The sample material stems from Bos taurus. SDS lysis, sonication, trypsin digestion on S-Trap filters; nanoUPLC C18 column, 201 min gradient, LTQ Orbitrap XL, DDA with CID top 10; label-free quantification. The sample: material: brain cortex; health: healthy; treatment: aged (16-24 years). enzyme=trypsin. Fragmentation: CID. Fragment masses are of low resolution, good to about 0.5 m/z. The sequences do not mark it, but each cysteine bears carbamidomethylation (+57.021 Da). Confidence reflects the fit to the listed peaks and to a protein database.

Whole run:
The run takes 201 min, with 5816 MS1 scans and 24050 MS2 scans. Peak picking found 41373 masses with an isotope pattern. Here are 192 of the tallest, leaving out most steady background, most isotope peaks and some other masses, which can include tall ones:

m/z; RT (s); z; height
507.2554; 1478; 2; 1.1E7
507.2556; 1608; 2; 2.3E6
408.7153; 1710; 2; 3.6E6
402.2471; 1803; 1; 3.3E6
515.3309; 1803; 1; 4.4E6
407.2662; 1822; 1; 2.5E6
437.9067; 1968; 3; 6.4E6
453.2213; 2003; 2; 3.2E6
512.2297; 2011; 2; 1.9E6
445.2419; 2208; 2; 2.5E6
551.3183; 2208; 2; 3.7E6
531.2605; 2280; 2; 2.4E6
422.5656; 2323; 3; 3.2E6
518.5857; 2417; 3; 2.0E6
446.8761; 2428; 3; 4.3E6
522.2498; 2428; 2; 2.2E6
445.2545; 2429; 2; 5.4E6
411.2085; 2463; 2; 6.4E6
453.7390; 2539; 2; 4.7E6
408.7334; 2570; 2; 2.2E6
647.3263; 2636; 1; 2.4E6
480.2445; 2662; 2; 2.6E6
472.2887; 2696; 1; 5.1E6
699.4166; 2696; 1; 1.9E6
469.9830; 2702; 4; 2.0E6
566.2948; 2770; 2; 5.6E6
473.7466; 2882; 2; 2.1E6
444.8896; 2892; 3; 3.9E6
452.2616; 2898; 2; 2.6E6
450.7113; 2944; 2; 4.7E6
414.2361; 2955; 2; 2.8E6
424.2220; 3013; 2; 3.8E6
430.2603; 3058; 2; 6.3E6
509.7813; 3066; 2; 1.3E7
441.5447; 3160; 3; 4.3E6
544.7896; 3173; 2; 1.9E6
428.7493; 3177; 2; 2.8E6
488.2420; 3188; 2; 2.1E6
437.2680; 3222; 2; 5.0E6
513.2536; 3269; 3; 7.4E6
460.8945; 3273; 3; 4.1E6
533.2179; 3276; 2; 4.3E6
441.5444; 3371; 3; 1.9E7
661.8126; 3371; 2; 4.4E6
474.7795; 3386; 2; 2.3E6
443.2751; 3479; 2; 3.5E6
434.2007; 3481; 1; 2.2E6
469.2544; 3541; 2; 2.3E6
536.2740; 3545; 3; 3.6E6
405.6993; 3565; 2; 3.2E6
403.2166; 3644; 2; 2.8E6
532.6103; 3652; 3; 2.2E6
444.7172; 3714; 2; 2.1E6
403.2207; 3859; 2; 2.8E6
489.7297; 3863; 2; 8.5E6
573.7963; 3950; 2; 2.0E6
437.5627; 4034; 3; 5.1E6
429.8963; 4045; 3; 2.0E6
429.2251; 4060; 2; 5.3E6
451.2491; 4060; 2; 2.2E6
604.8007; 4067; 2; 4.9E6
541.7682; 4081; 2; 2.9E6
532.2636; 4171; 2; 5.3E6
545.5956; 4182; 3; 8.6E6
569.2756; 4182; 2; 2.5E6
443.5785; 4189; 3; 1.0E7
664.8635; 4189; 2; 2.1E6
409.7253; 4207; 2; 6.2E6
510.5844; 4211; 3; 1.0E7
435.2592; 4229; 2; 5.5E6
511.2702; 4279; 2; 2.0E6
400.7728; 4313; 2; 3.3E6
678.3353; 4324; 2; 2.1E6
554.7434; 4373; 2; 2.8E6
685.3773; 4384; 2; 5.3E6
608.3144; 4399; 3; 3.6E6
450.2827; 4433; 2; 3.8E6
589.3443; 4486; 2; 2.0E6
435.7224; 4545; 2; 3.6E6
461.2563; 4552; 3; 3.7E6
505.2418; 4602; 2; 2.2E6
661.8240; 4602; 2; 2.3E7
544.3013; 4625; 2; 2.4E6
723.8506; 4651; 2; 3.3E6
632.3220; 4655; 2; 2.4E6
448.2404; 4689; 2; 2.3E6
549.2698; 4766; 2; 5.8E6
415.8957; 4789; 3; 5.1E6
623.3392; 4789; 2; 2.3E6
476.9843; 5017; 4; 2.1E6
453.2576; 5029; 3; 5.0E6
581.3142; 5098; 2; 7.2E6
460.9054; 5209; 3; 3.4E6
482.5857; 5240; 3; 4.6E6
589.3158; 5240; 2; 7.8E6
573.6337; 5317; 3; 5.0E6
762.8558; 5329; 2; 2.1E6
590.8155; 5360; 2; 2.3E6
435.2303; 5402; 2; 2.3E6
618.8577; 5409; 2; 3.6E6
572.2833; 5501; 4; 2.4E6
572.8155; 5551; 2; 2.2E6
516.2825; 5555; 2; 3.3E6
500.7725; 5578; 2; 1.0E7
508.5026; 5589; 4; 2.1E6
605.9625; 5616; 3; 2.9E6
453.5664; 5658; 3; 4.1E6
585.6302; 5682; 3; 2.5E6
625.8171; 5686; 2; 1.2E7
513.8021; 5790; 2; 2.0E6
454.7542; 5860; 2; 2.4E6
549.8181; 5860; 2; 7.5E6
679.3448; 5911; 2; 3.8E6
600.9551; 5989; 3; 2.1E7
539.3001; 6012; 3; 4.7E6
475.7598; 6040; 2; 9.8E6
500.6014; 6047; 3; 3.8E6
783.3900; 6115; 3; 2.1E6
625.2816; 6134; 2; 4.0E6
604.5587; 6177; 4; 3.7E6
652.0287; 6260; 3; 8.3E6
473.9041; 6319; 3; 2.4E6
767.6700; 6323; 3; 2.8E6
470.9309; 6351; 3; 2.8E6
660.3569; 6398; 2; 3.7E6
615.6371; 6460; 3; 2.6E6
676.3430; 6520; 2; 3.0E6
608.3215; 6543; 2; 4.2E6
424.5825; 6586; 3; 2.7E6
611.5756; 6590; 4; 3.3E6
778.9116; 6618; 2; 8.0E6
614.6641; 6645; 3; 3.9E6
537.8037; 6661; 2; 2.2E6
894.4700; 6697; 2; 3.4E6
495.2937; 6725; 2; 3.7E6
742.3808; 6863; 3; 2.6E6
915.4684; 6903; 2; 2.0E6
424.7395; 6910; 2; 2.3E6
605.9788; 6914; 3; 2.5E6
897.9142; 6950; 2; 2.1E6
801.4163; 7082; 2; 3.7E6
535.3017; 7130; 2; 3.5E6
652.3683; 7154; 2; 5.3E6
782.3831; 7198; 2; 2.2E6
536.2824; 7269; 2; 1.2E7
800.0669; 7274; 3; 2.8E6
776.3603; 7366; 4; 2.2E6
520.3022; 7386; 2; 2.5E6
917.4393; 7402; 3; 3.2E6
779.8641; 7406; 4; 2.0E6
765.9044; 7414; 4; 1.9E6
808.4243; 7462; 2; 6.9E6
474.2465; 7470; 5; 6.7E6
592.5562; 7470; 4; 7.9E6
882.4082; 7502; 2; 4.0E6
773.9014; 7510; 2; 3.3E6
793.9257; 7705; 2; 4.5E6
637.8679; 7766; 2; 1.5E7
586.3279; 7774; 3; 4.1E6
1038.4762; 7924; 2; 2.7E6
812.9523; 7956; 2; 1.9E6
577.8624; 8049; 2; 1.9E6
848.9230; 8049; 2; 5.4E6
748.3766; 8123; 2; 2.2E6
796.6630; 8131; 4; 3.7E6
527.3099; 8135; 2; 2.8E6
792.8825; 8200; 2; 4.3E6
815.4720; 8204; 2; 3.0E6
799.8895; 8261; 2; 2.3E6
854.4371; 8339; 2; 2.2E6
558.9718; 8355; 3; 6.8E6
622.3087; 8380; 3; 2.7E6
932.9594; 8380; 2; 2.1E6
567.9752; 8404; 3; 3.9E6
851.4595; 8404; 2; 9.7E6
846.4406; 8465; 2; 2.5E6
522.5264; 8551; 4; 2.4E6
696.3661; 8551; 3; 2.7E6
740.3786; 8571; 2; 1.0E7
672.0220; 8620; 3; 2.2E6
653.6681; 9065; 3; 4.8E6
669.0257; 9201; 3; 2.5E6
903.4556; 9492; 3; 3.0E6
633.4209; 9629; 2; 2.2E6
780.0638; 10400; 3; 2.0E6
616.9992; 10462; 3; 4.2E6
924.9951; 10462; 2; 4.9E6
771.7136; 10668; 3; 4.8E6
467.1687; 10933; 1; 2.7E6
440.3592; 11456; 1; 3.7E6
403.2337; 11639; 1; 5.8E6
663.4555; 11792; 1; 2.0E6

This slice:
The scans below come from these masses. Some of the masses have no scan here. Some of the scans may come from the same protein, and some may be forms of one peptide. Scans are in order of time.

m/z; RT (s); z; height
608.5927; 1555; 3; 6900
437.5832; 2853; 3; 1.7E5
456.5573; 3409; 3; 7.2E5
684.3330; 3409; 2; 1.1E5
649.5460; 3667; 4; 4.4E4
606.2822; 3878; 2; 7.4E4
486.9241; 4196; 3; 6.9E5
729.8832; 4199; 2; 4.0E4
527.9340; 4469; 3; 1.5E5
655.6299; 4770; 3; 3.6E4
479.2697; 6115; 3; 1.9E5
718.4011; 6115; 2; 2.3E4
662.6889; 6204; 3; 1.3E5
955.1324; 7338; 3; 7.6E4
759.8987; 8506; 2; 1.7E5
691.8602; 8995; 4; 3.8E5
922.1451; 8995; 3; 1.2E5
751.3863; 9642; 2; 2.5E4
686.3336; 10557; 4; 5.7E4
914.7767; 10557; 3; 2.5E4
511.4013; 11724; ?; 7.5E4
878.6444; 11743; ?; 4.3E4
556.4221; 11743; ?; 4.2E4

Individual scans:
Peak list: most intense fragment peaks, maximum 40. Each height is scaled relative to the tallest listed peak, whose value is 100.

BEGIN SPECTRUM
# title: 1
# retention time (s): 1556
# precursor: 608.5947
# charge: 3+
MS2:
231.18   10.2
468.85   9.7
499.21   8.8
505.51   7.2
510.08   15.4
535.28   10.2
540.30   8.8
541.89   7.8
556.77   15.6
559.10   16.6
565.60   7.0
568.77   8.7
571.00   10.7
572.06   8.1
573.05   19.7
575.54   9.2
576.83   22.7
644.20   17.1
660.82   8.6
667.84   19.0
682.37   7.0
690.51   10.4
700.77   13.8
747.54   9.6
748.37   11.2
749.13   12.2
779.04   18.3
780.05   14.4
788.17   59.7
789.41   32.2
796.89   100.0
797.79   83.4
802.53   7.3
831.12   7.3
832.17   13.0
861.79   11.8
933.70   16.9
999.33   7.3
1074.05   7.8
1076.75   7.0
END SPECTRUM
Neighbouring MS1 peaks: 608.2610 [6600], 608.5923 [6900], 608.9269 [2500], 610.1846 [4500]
Top candidate: TEEEGKTDGEGNADDGAK picked at isotope +1
Confidence: 90%
Assigned peaks:
505.51: y5
690.51: y7
747.54: y8
933.70: y10
575.54: y12 2+
667.84: y14 2+
796.89: y16 2+
861.79: y17 2+
231.18: b2
1076.75: b10
788.17: y16-H2O 2+

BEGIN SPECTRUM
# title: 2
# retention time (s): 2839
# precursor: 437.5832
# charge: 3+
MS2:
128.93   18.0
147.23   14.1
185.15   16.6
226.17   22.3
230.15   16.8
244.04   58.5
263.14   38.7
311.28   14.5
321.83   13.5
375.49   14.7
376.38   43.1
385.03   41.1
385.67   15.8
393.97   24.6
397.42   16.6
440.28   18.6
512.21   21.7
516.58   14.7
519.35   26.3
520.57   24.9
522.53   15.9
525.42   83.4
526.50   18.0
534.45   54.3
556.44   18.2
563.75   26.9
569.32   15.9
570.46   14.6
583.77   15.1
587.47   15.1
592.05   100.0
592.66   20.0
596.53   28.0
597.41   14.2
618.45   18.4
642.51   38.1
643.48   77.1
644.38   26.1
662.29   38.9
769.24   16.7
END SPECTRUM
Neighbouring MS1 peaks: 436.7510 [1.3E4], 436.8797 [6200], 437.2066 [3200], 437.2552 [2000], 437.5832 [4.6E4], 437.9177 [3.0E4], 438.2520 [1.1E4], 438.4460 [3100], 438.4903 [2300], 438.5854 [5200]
Top candidate: KAEEEKAPAIPK
Confidence: 99%
Assigned peaks:
147.23: y1
244.04: y2
525.42: y5
596.53: y6
556.44: y10 2+
592.05: y11 2+
587.47: b5
393.97: b7 2+
534.45: b10 2+
226.17: y2-H2O
311.28: b3-H2O
440.28: b4-H2O
569.32: b5-H2O
385.03: b7-H2O 2+
263.14: b7 3+ or y5 2+
526.50: y5 M+1
597.41: y6 M+1

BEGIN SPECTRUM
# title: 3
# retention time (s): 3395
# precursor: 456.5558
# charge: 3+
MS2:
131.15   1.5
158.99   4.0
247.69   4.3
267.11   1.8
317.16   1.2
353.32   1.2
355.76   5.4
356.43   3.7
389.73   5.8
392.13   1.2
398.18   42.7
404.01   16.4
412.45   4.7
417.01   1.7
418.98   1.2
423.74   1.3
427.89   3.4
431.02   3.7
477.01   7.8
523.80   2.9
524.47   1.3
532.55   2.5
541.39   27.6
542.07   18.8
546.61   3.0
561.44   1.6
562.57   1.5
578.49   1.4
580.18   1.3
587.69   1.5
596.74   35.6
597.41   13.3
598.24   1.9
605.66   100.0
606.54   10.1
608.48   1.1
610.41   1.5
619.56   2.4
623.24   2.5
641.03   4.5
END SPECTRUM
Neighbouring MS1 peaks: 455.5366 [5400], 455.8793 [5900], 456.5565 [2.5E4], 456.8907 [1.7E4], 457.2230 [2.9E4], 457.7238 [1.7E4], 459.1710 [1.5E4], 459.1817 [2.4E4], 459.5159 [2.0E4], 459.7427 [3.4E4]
Top candidate: SAQEEISEYRR
Confidence: 99%
Assigned peaks:
247.69: y3 2+
623.24: y4
355.76: y5 2+
412.45: y6 2+
477.01: y7 2+
541.39: y8 2+
605.66: y9 2+
641.03: y10 2+
158.99: b2
597.41: b10 2+
398.18: b4-H2O or y9-H2O 3+
404.01: y9 3+ or y6-NH3 2+

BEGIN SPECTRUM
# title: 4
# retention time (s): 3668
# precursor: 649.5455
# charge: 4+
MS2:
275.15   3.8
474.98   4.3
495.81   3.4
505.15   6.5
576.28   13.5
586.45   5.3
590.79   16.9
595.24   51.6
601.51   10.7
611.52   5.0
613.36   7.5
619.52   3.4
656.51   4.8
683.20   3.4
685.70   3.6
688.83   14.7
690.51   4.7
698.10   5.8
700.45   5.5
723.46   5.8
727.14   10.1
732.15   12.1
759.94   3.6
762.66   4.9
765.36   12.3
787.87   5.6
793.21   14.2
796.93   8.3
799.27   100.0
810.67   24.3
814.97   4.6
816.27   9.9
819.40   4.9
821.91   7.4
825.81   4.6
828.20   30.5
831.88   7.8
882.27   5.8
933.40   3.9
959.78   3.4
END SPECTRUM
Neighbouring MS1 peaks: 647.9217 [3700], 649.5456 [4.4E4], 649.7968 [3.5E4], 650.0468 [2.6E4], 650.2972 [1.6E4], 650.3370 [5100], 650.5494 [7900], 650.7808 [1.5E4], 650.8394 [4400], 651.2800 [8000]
Top candidate: LSTDDLKTEEEGKTDGEGNADDGAK
Confidence: 99%
Assigned peaks:
275.15: y3
505.15: y5
576.28: y6
933.40: y10
732.15: y15 2+
796.93: y16 2+
688.83: y20 3+
727.14: y21 3+
799.27: y23 3+
828.20: y24 3+
831.88: b15 2+
765.36: b14-H2O 2+ or y22 3+

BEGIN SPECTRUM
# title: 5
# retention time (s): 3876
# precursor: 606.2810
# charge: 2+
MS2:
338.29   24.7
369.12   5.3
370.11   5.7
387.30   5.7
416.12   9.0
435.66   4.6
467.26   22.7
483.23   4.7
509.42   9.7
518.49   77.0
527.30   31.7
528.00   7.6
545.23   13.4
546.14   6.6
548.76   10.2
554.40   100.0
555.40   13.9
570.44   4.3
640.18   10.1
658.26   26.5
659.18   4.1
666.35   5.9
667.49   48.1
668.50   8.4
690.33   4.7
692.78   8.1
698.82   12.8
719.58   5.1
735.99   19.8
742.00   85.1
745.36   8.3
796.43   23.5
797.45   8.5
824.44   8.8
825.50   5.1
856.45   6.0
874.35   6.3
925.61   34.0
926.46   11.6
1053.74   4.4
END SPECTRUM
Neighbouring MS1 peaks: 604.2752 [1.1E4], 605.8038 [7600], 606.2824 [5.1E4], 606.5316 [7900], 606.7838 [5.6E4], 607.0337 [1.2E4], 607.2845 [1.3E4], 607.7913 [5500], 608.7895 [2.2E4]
Top candidate: SAQEEISEYR
Confidence: 99%
Assigned peaks:
338.29: y2
467.26: y3
554.40: y4
667.49: y5
796.43: y6
925.61: y7
416.12: b4
545.23: b5
658.26: b6
745.36: b7
874.35: b8
518.49: y8-H2O 2+
856.45: b8-H2O
527.30: y8 2+ or b5-H2O
555.40: y4 M+1
659.18: b6 M+1
668.50: y5 M+1
797.45: y6 M+1
926.46: y7 M+1

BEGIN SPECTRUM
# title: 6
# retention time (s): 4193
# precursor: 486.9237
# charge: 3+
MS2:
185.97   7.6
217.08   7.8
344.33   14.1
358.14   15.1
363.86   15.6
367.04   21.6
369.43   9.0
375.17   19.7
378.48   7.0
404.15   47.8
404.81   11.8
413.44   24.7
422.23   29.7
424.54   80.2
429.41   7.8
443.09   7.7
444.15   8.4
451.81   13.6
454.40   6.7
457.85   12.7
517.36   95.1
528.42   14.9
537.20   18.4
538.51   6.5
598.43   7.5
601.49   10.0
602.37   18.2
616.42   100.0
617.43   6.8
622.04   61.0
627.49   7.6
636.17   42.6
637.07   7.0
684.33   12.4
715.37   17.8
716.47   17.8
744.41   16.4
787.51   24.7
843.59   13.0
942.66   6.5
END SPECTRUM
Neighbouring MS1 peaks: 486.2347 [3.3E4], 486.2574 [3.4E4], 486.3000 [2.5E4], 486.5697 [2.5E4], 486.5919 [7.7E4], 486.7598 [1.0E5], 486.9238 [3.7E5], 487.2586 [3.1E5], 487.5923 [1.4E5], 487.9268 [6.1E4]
Top candidate: SEKEQLQVLNDR
Confidence: 99%
Assigned peaks:
404.15: y3
517.36: y4
616.42: y5
744.41: y6
429.41: y7 2+
622.04: y10 2+
217.08: b2
602.37: b5
715.37: b6
358.14: b6 2+
843.59: b7
422.23: b7 2+
942.66: b8
528.42: b9 2+
598.43: y5-H2O
363.86: y6-H2O 2+
413.44: b7-H2O 2+
617.43: y5 M+1

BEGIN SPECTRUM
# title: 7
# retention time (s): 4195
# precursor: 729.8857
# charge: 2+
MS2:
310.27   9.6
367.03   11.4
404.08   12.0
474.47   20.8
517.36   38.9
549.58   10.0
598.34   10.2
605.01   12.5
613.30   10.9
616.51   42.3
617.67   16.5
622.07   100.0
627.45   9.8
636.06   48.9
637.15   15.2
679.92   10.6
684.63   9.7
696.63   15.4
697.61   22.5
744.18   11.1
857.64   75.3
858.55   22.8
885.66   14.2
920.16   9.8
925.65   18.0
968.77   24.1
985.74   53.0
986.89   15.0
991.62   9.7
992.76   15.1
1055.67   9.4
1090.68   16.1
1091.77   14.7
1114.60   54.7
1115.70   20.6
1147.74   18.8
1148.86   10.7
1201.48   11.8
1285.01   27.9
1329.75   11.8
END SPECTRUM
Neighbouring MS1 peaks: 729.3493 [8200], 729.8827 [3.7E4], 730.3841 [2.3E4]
The same neutral mass as scan 6, at another charge and at about the same time. Recurring here: that scan's y4, y5 and y10 2+.
Top candidate: SEKEQLQVLNDR
Confidence: 99%
Assigned peaks:
517.36: y4
616.51: y5
857.64: y7
985.74: y8
1114.60: y9
622.07: y10 2+
474.47: b4
1055.67: b9
1285.01: b11
697.61: b6-H2O
925.65: b8-NH3
617.67: y5 M+1
858.55: y7 M+1
986.89: y8 M+1
1115.70: y9 M+1

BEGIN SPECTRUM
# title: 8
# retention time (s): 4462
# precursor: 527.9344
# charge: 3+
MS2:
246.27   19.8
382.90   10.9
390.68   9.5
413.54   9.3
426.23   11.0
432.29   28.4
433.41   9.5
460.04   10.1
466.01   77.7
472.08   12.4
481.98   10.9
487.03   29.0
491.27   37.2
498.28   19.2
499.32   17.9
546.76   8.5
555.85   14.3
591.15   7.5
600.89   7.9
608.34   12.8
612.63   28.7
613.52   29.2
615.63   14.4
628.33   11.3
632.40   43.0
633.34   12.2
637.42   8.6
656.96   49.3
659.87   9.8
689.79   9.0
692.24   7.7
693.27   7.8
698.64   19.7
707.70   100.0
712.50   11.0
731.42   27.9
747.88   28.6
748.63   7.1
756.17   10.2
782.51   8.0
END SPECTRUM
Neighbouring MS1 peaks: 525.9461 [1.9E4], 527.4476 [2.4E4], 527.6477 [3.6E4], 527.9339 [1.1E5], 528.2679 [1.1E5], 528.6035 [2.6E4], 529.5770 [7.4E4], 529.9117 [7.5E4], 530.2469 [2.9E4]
Top candidate: APTSDEIHVTVGEAR
Confidence: 99%
Assigned peaks:
246.27: y2
432.29: y4
632.40: y6
731.42: y7
491.27: y9 2+
555.85: y10 2+
613.52: y11 2+
656.96: y12 2+
707.70: y13 2+
756.17: y14 2+
659.87: b13-H2O 2+
433.41: y4 M+1
633.34: y6 M+1

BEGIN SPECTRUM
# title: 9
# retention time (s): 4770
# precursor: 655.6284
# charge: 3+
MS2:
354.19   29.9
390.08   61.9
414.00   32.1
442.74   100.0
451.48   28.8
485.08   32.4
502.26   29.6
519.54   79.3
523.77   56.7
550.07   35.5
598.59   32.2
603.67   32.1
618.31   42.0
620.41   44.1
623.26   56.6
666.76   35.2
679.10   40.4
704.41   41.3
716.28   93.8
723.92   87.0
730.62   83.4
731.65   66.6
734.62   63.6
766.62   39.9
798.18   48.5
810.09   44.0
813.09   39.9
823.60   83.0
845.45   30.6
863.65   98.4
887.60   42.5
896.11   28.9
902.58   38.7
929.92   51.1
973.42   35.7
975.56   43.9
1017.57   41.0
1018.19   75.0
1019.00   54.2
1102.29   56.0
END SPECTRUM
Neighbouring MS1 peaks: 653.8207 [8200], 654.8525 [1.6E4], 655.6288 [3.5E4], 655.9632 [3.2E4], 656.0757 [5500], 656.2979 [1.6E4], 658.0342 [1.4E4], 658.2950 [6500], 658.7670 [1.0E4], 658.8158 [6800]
Top candidate: [Acetyl]-MKPAMETAAEENTEQSR
Confidence: 99%
Assigned peaks:
519.54: y4
620.41: y5
734.62: y6
863.65: y7
618.31: y11 2+
730.62: b6
902.58: b8
451.48: b8 2+
723.92: b13 2+
896.11: b16 2+

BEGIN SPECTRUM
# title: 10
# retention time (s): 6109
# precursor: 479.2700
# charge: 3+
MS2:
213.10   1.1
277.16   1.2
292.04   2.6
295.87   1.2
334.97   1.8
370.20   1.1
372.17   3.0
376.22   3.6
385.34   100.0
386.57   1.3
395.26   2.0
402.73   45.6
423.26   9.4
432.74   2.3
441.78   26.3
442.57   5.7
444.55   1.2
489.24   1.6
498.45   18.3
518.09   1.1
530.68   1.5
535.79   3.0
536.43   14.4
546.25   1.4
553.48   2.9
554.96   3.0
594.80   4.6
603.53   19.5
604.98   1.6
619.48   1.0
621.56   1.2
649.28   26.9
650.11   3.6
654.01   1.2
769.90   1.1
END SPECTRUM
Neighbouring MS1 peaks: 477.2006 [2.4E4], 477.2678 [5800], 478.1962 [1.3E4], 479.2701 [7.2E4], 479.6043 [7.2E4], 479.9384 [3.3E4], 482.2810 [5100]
Top candidate: ETPILITN[Deamidated]GLHAR
Confidence: 98%
Assigned peaks:
553.48: y5
385.34: y7 2+
441.78: y8 2+
498.45: y9 2+
554.96: y10 2+
603.53: y11 2+
402.73: y11 3+
432.74: y8-H2O 2+
423.26: b4-H2O
649.28: b6-H2O
536.43: b5-H2O or y5-NH3
650.11: b6-H2O M+1

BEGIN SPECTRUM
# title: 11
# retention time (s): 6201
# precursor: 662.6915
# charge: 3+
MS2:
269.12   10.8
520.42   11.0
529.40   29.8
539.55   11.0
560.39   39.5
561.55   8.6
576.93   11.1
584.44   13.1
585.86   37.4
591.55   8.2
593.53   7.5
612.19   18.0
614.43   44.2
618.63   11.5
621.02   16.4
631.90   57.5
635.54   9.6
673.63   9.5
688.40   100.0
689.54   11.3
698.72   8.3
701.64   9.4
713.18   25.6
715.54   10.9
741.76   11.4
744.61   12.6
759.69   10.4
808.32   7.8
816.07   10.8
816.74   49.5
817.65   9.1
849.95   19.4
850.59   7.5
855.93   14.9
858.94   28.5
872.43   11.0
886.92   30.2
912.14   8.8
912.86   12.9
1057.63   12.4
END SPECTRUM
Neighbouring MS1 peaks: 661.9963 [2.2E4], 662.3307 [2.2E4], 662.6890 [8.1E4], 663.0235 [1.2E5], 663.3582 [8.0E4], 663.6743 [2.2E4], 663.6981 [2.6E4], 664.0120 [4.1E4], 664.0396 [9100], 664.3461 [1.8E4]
Top candidate: RGATTTLPCVLGAPPPSYK
Confidence: 90%
Assigned peaks:
591.55: y5
688.40: y6
759.69: y7
816.74: y8
886.92: y17 2+
701.64: b7
1057.63: b10
529.40: b10 2+
585.86: b11 2+
614.43: b12 2+
698.72: b14 2+
520.42: b10-H2O 2+
576.93: b11-H2O 2+
560.39: a6
689.54: y6 M+1
817.65: y8 M+1

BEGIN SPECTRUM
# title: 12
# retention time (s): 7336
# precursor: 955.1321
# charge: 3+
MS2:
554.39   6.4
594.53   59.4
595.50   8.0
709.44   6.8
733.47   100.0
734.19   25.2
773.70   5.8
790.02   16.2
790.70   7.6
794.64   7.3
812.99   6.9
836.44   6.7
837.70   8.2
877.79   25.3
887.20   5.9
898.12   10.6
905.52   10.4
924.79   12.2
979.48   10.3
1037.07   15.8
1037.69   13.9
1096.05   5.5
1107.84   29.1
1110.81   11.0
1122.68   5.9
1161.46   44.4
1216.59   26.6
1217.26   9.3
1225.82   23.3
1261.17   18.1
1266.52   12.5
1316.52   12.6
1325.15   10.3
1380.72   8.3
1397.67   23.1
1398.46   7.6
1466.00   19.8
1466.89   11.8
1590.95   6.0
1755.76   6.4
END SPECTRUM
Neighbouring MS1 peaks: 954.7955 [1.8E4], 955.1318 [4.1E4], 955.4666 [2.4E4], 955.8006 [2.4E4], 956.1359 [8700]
Top candidate: LTQAQTFDYSEIPNFPESTVPGHAGR picked at isotope +1
Confidence: 85%
Assigned peaks:
594.53: y6
794.64: y8
1107.84: y11
554.39: y11 2+
1466.00: y14
733.47: y14 2+
790.02: y15 2+
898.12: y17 2+
979.48: y18 2+
1037.07: y19 2+
1110.81: y20 2+
1161.46: y21 2+
905.52: b8
1397.67: b12
1755.76: b15
1316.52: b24 2+
773.70: b7-NH3
1380.72: b12-NH3
1590.95: b14-H2O
595.50: y6 M+1
1466.89: y14 M+1

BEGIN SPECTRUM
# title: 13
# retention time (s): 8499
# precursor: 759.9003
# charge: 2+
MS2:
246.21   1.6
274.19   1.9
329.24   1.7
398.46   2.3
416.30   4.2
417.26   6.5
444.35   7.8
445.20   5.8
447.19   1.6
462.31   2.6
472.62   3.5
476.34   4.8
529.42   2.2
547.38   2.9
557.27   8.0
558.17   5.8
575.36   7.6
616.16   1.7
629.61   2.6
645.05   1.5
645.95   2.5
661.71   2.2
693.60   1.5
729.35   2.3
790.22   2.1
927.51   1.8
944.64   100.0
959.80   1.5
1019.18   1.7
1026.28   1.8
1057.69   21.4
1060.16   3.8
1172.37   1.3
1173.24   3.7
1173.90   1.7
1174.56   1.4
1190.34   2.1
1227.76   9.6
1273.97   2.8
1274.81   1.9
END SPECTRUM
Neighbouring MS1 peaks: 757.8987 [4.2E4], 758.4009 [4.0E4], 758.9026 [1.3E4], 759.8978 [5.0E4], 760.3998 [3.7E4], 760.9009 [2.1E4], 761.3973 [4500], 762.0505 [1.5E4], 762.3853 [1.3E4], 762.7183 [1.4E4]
Top candidate: QYGIIPWNAFPGR
Confidence: 99%
Assigned peaks:
329.24: y3
476.34: y4
944.64: y8
1057.69: y9
1227.76: y11
462.31: b4
575.36: b5
274.19: b2-H2O
444.35: b4-H2O
557.27: b5-H2O

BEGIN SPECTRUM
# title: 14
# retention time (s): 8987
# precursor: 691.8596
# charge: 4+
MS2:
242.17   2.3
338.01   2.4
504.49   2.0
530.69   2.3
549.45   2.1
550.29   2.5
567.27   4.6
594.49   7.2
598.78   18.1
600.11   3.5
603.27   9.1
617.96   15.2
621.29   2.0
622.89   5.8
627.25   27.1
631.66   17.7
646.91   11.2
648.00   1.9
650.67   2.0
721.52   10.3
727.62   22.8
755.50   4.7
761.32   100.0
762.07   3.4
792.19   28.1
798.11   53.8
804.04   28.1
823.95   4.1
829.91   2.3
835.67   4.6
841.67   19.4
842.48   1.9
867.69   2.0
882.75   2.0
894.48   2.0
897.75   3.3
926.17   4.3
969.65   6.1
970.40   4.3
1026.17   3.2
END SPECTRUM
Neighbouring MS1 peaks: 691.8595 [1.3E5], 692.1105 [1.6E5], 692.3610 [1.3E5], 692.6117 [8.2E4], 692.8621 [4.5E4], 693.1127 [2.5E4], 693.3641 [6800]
Top candidate: ELLQTELSGFLDAQKDADAVDKVMK
Confidence: 90%
Assigned peaks:
823.95: y15 2+
897.75: y16 2+
598.78: y16 3+
926.17: y17 2+
617.96: y17 3+
969.65: y18 2+
646.91: y18 3+
1026.17: y19 2+
727.62: y20 3+
761.32: y21 3+
804.04: y22 3+
841.67: y23 3+
603.27: y5-NH3
721.52: y20-H2O 3+
567.27: b5-H2O
798.11: y22-H2O 3+ or y22-NH3 3+

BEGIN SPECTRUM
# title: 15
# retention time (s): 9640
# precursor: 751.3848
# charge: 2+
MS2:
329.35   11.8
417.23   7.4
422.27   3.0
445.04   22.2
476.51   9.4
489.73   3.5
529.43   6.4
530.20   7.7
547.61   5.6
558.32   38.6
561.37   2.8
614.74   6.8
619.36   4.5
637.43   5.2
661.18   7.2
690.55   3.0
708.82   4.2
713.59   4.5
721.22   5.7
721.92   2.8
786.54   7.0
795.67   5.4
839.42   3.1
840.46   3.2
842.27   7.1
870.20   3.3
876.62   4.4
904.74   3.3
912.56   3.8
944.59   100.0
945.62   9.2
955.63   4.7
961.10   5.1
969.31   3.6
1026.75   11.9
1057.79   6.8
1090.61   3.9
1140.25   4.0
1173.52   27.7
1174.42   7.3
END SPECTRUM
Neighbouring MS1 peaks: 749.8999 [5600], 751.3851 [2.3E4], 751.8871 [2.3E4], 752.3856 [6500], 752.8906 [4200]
Compared with scan 13, this peptide measures about 17.03 Da lighter. The peaks in common include scan 13's y3, y4, y8 and y9. Shifted by that mass: that scan's b4 to 445.04, b5 to 558.32.
Top candidate: [Gln->pyro-Glu]-QYGIIPWNAFPGR
Confidence: 99%
Assigned peaks:
329.35: y3
476.51: y4
547.61: y5
944.59: y8
1057.79: y9
445.04: b4
558.32: b5
955.63: b8
1026.75: b9
1173.52: b10
637.43: b6-H2O
417.23: a4
945.62: y8 M+1
1174.42: b10 M+1

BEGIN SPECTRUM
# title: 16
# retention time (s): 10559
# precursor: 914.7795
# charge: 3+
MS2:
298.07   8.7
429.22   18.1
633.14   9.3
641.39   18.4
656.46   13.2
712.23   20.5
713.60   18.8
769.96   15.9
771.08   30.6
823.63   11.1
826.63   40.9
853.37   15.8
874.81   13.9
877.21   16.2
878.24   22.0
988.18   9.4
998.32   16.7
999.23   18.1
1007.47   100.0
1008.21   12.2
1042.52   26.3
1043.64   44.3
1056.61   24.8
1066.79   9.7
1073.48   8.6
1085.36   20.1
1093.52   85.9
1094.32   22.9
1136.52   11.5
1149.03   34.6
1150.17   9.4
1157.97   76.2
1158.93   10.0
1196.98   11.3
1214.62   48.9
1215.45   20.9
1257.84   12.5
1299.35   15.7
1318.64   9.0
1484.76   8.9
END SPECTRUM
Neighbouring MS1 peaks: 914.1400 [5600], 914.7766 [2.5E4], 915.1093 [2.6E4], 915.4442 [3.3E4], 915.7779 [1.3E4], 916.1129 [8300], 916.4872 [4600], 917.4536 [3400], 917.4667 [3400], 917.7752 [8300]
Top candidate: [Acetyl]-GSELETAMETLINVFHAHSGKEGDK
Confidence: 90%
Assigned peaks:
633.14: y6
656.46: y12 2+
713.60: y13 2+
769.96: y14 2+
826.63: y15 2+
877.21: y16 2+
1007.47: y18 2+
1042.52: y19 2+
1093.52: y20 2+
1157.97: y21 2+
429.22: b4
298.07: b3-H2O
641.39: b6-H2O
712.23: b7-H2O
1073.48: b10-H2O

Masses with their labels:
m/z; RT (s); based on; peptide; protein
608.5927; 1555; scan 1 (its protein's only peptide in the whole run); TEEEGKTDGEGNADDGAK picked at isotope +1; SCN2B (rests on one peptide)
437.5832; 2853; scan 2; KAEEEKAPAIPK; NEFH
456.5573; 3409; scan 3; SAQEEISEYRR; NEFH
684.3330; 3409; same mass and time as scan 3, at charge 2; SAQEEISEYRR; NEFH
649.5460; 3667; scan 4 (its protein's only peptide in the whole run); LSTDDLKTEEEGKTDGEGNADDGAK; SCN2B (rests on one peptide)
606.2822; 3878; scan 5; SAQEEISEYR; NEFH
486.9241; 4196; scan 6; SEKEQLQVLNDR; NEFH
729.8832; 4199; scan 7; SEKEQLQVLNDR; NEFH
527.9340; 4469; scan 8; APTSDEIHVTVGEAR; PRKCG
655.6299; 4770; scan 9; [Acetyl]-MKPAMETAAEENTEQSR; GPM6B
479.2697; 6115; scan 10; ETPILITN[Deamidated]GLHAR; HAPLN2
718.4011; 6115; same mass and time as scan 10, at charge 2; ETPILITN[Deamidated]GLHAR; HAPLN2
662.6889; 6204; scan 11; RGATTTLPCVLGAPPPSYK; HAPLN2
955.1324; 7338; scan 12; LTQAQTFDYSEIPNFPESTVPGHAGR picked at isotope +1; PNP
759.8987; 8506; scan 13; QYGIIPWNAFPGR; GPM6B
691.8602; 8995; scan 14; ELLQTELSGFLDAQKDADAVDKVMK; S100A1
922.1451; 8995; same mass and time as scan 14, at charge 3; ELLQTELSGFLDAQKDADAVDKVMK; S100A1
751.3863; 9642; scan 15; [Gln->pyro-Glu]-QYGIIPWNAFPGR; GPM6B
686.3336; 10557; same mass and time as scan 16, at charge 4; [Acetyl]-GSELETAMETLINVFHAHSGKEGDK; S100A1
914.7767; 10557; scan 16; [Acetyl]-GSELETAMETLINVFHAHSGKEGDK; S100A1
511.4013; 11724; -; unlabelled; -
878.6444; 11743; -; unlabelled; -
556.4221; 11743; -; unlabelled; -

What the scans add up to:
- Scans 1 and 4: 2 peptides of Sodium channel regulatory subunit beta-2 (SCN2B, E1B757). These scans cover residues 191-215 of its 215 residues.
- Scans 2, 3, 5, 6 and 7: 4 peptides of Neurofilament heavy polypeptide (NEFH, A0AAA9TL86). These scans cover residues 91-102, 306-316 and 889-900 of its 1069 residues.
- Scans 9, 13 and 15: 2 peptides of Glycoprotein M6B (GPM6B, A0A3Q1MJ56). These scans cover residues 1-17 and 231-243 of its 306 residues.
- Scans 10 and 11: 2 peptides of Hyaluronan and proteoglycan link protein 2 (HAPLN2, Q0VD13). These scans cover residues 50-68 and 81-93 of its 340 residues.
- Scans 14 and 16: 2 peptides of Protein S100-A1 (S100A1, P02639). These scans cover residues 2-26 and 36-60 of its 94 residues.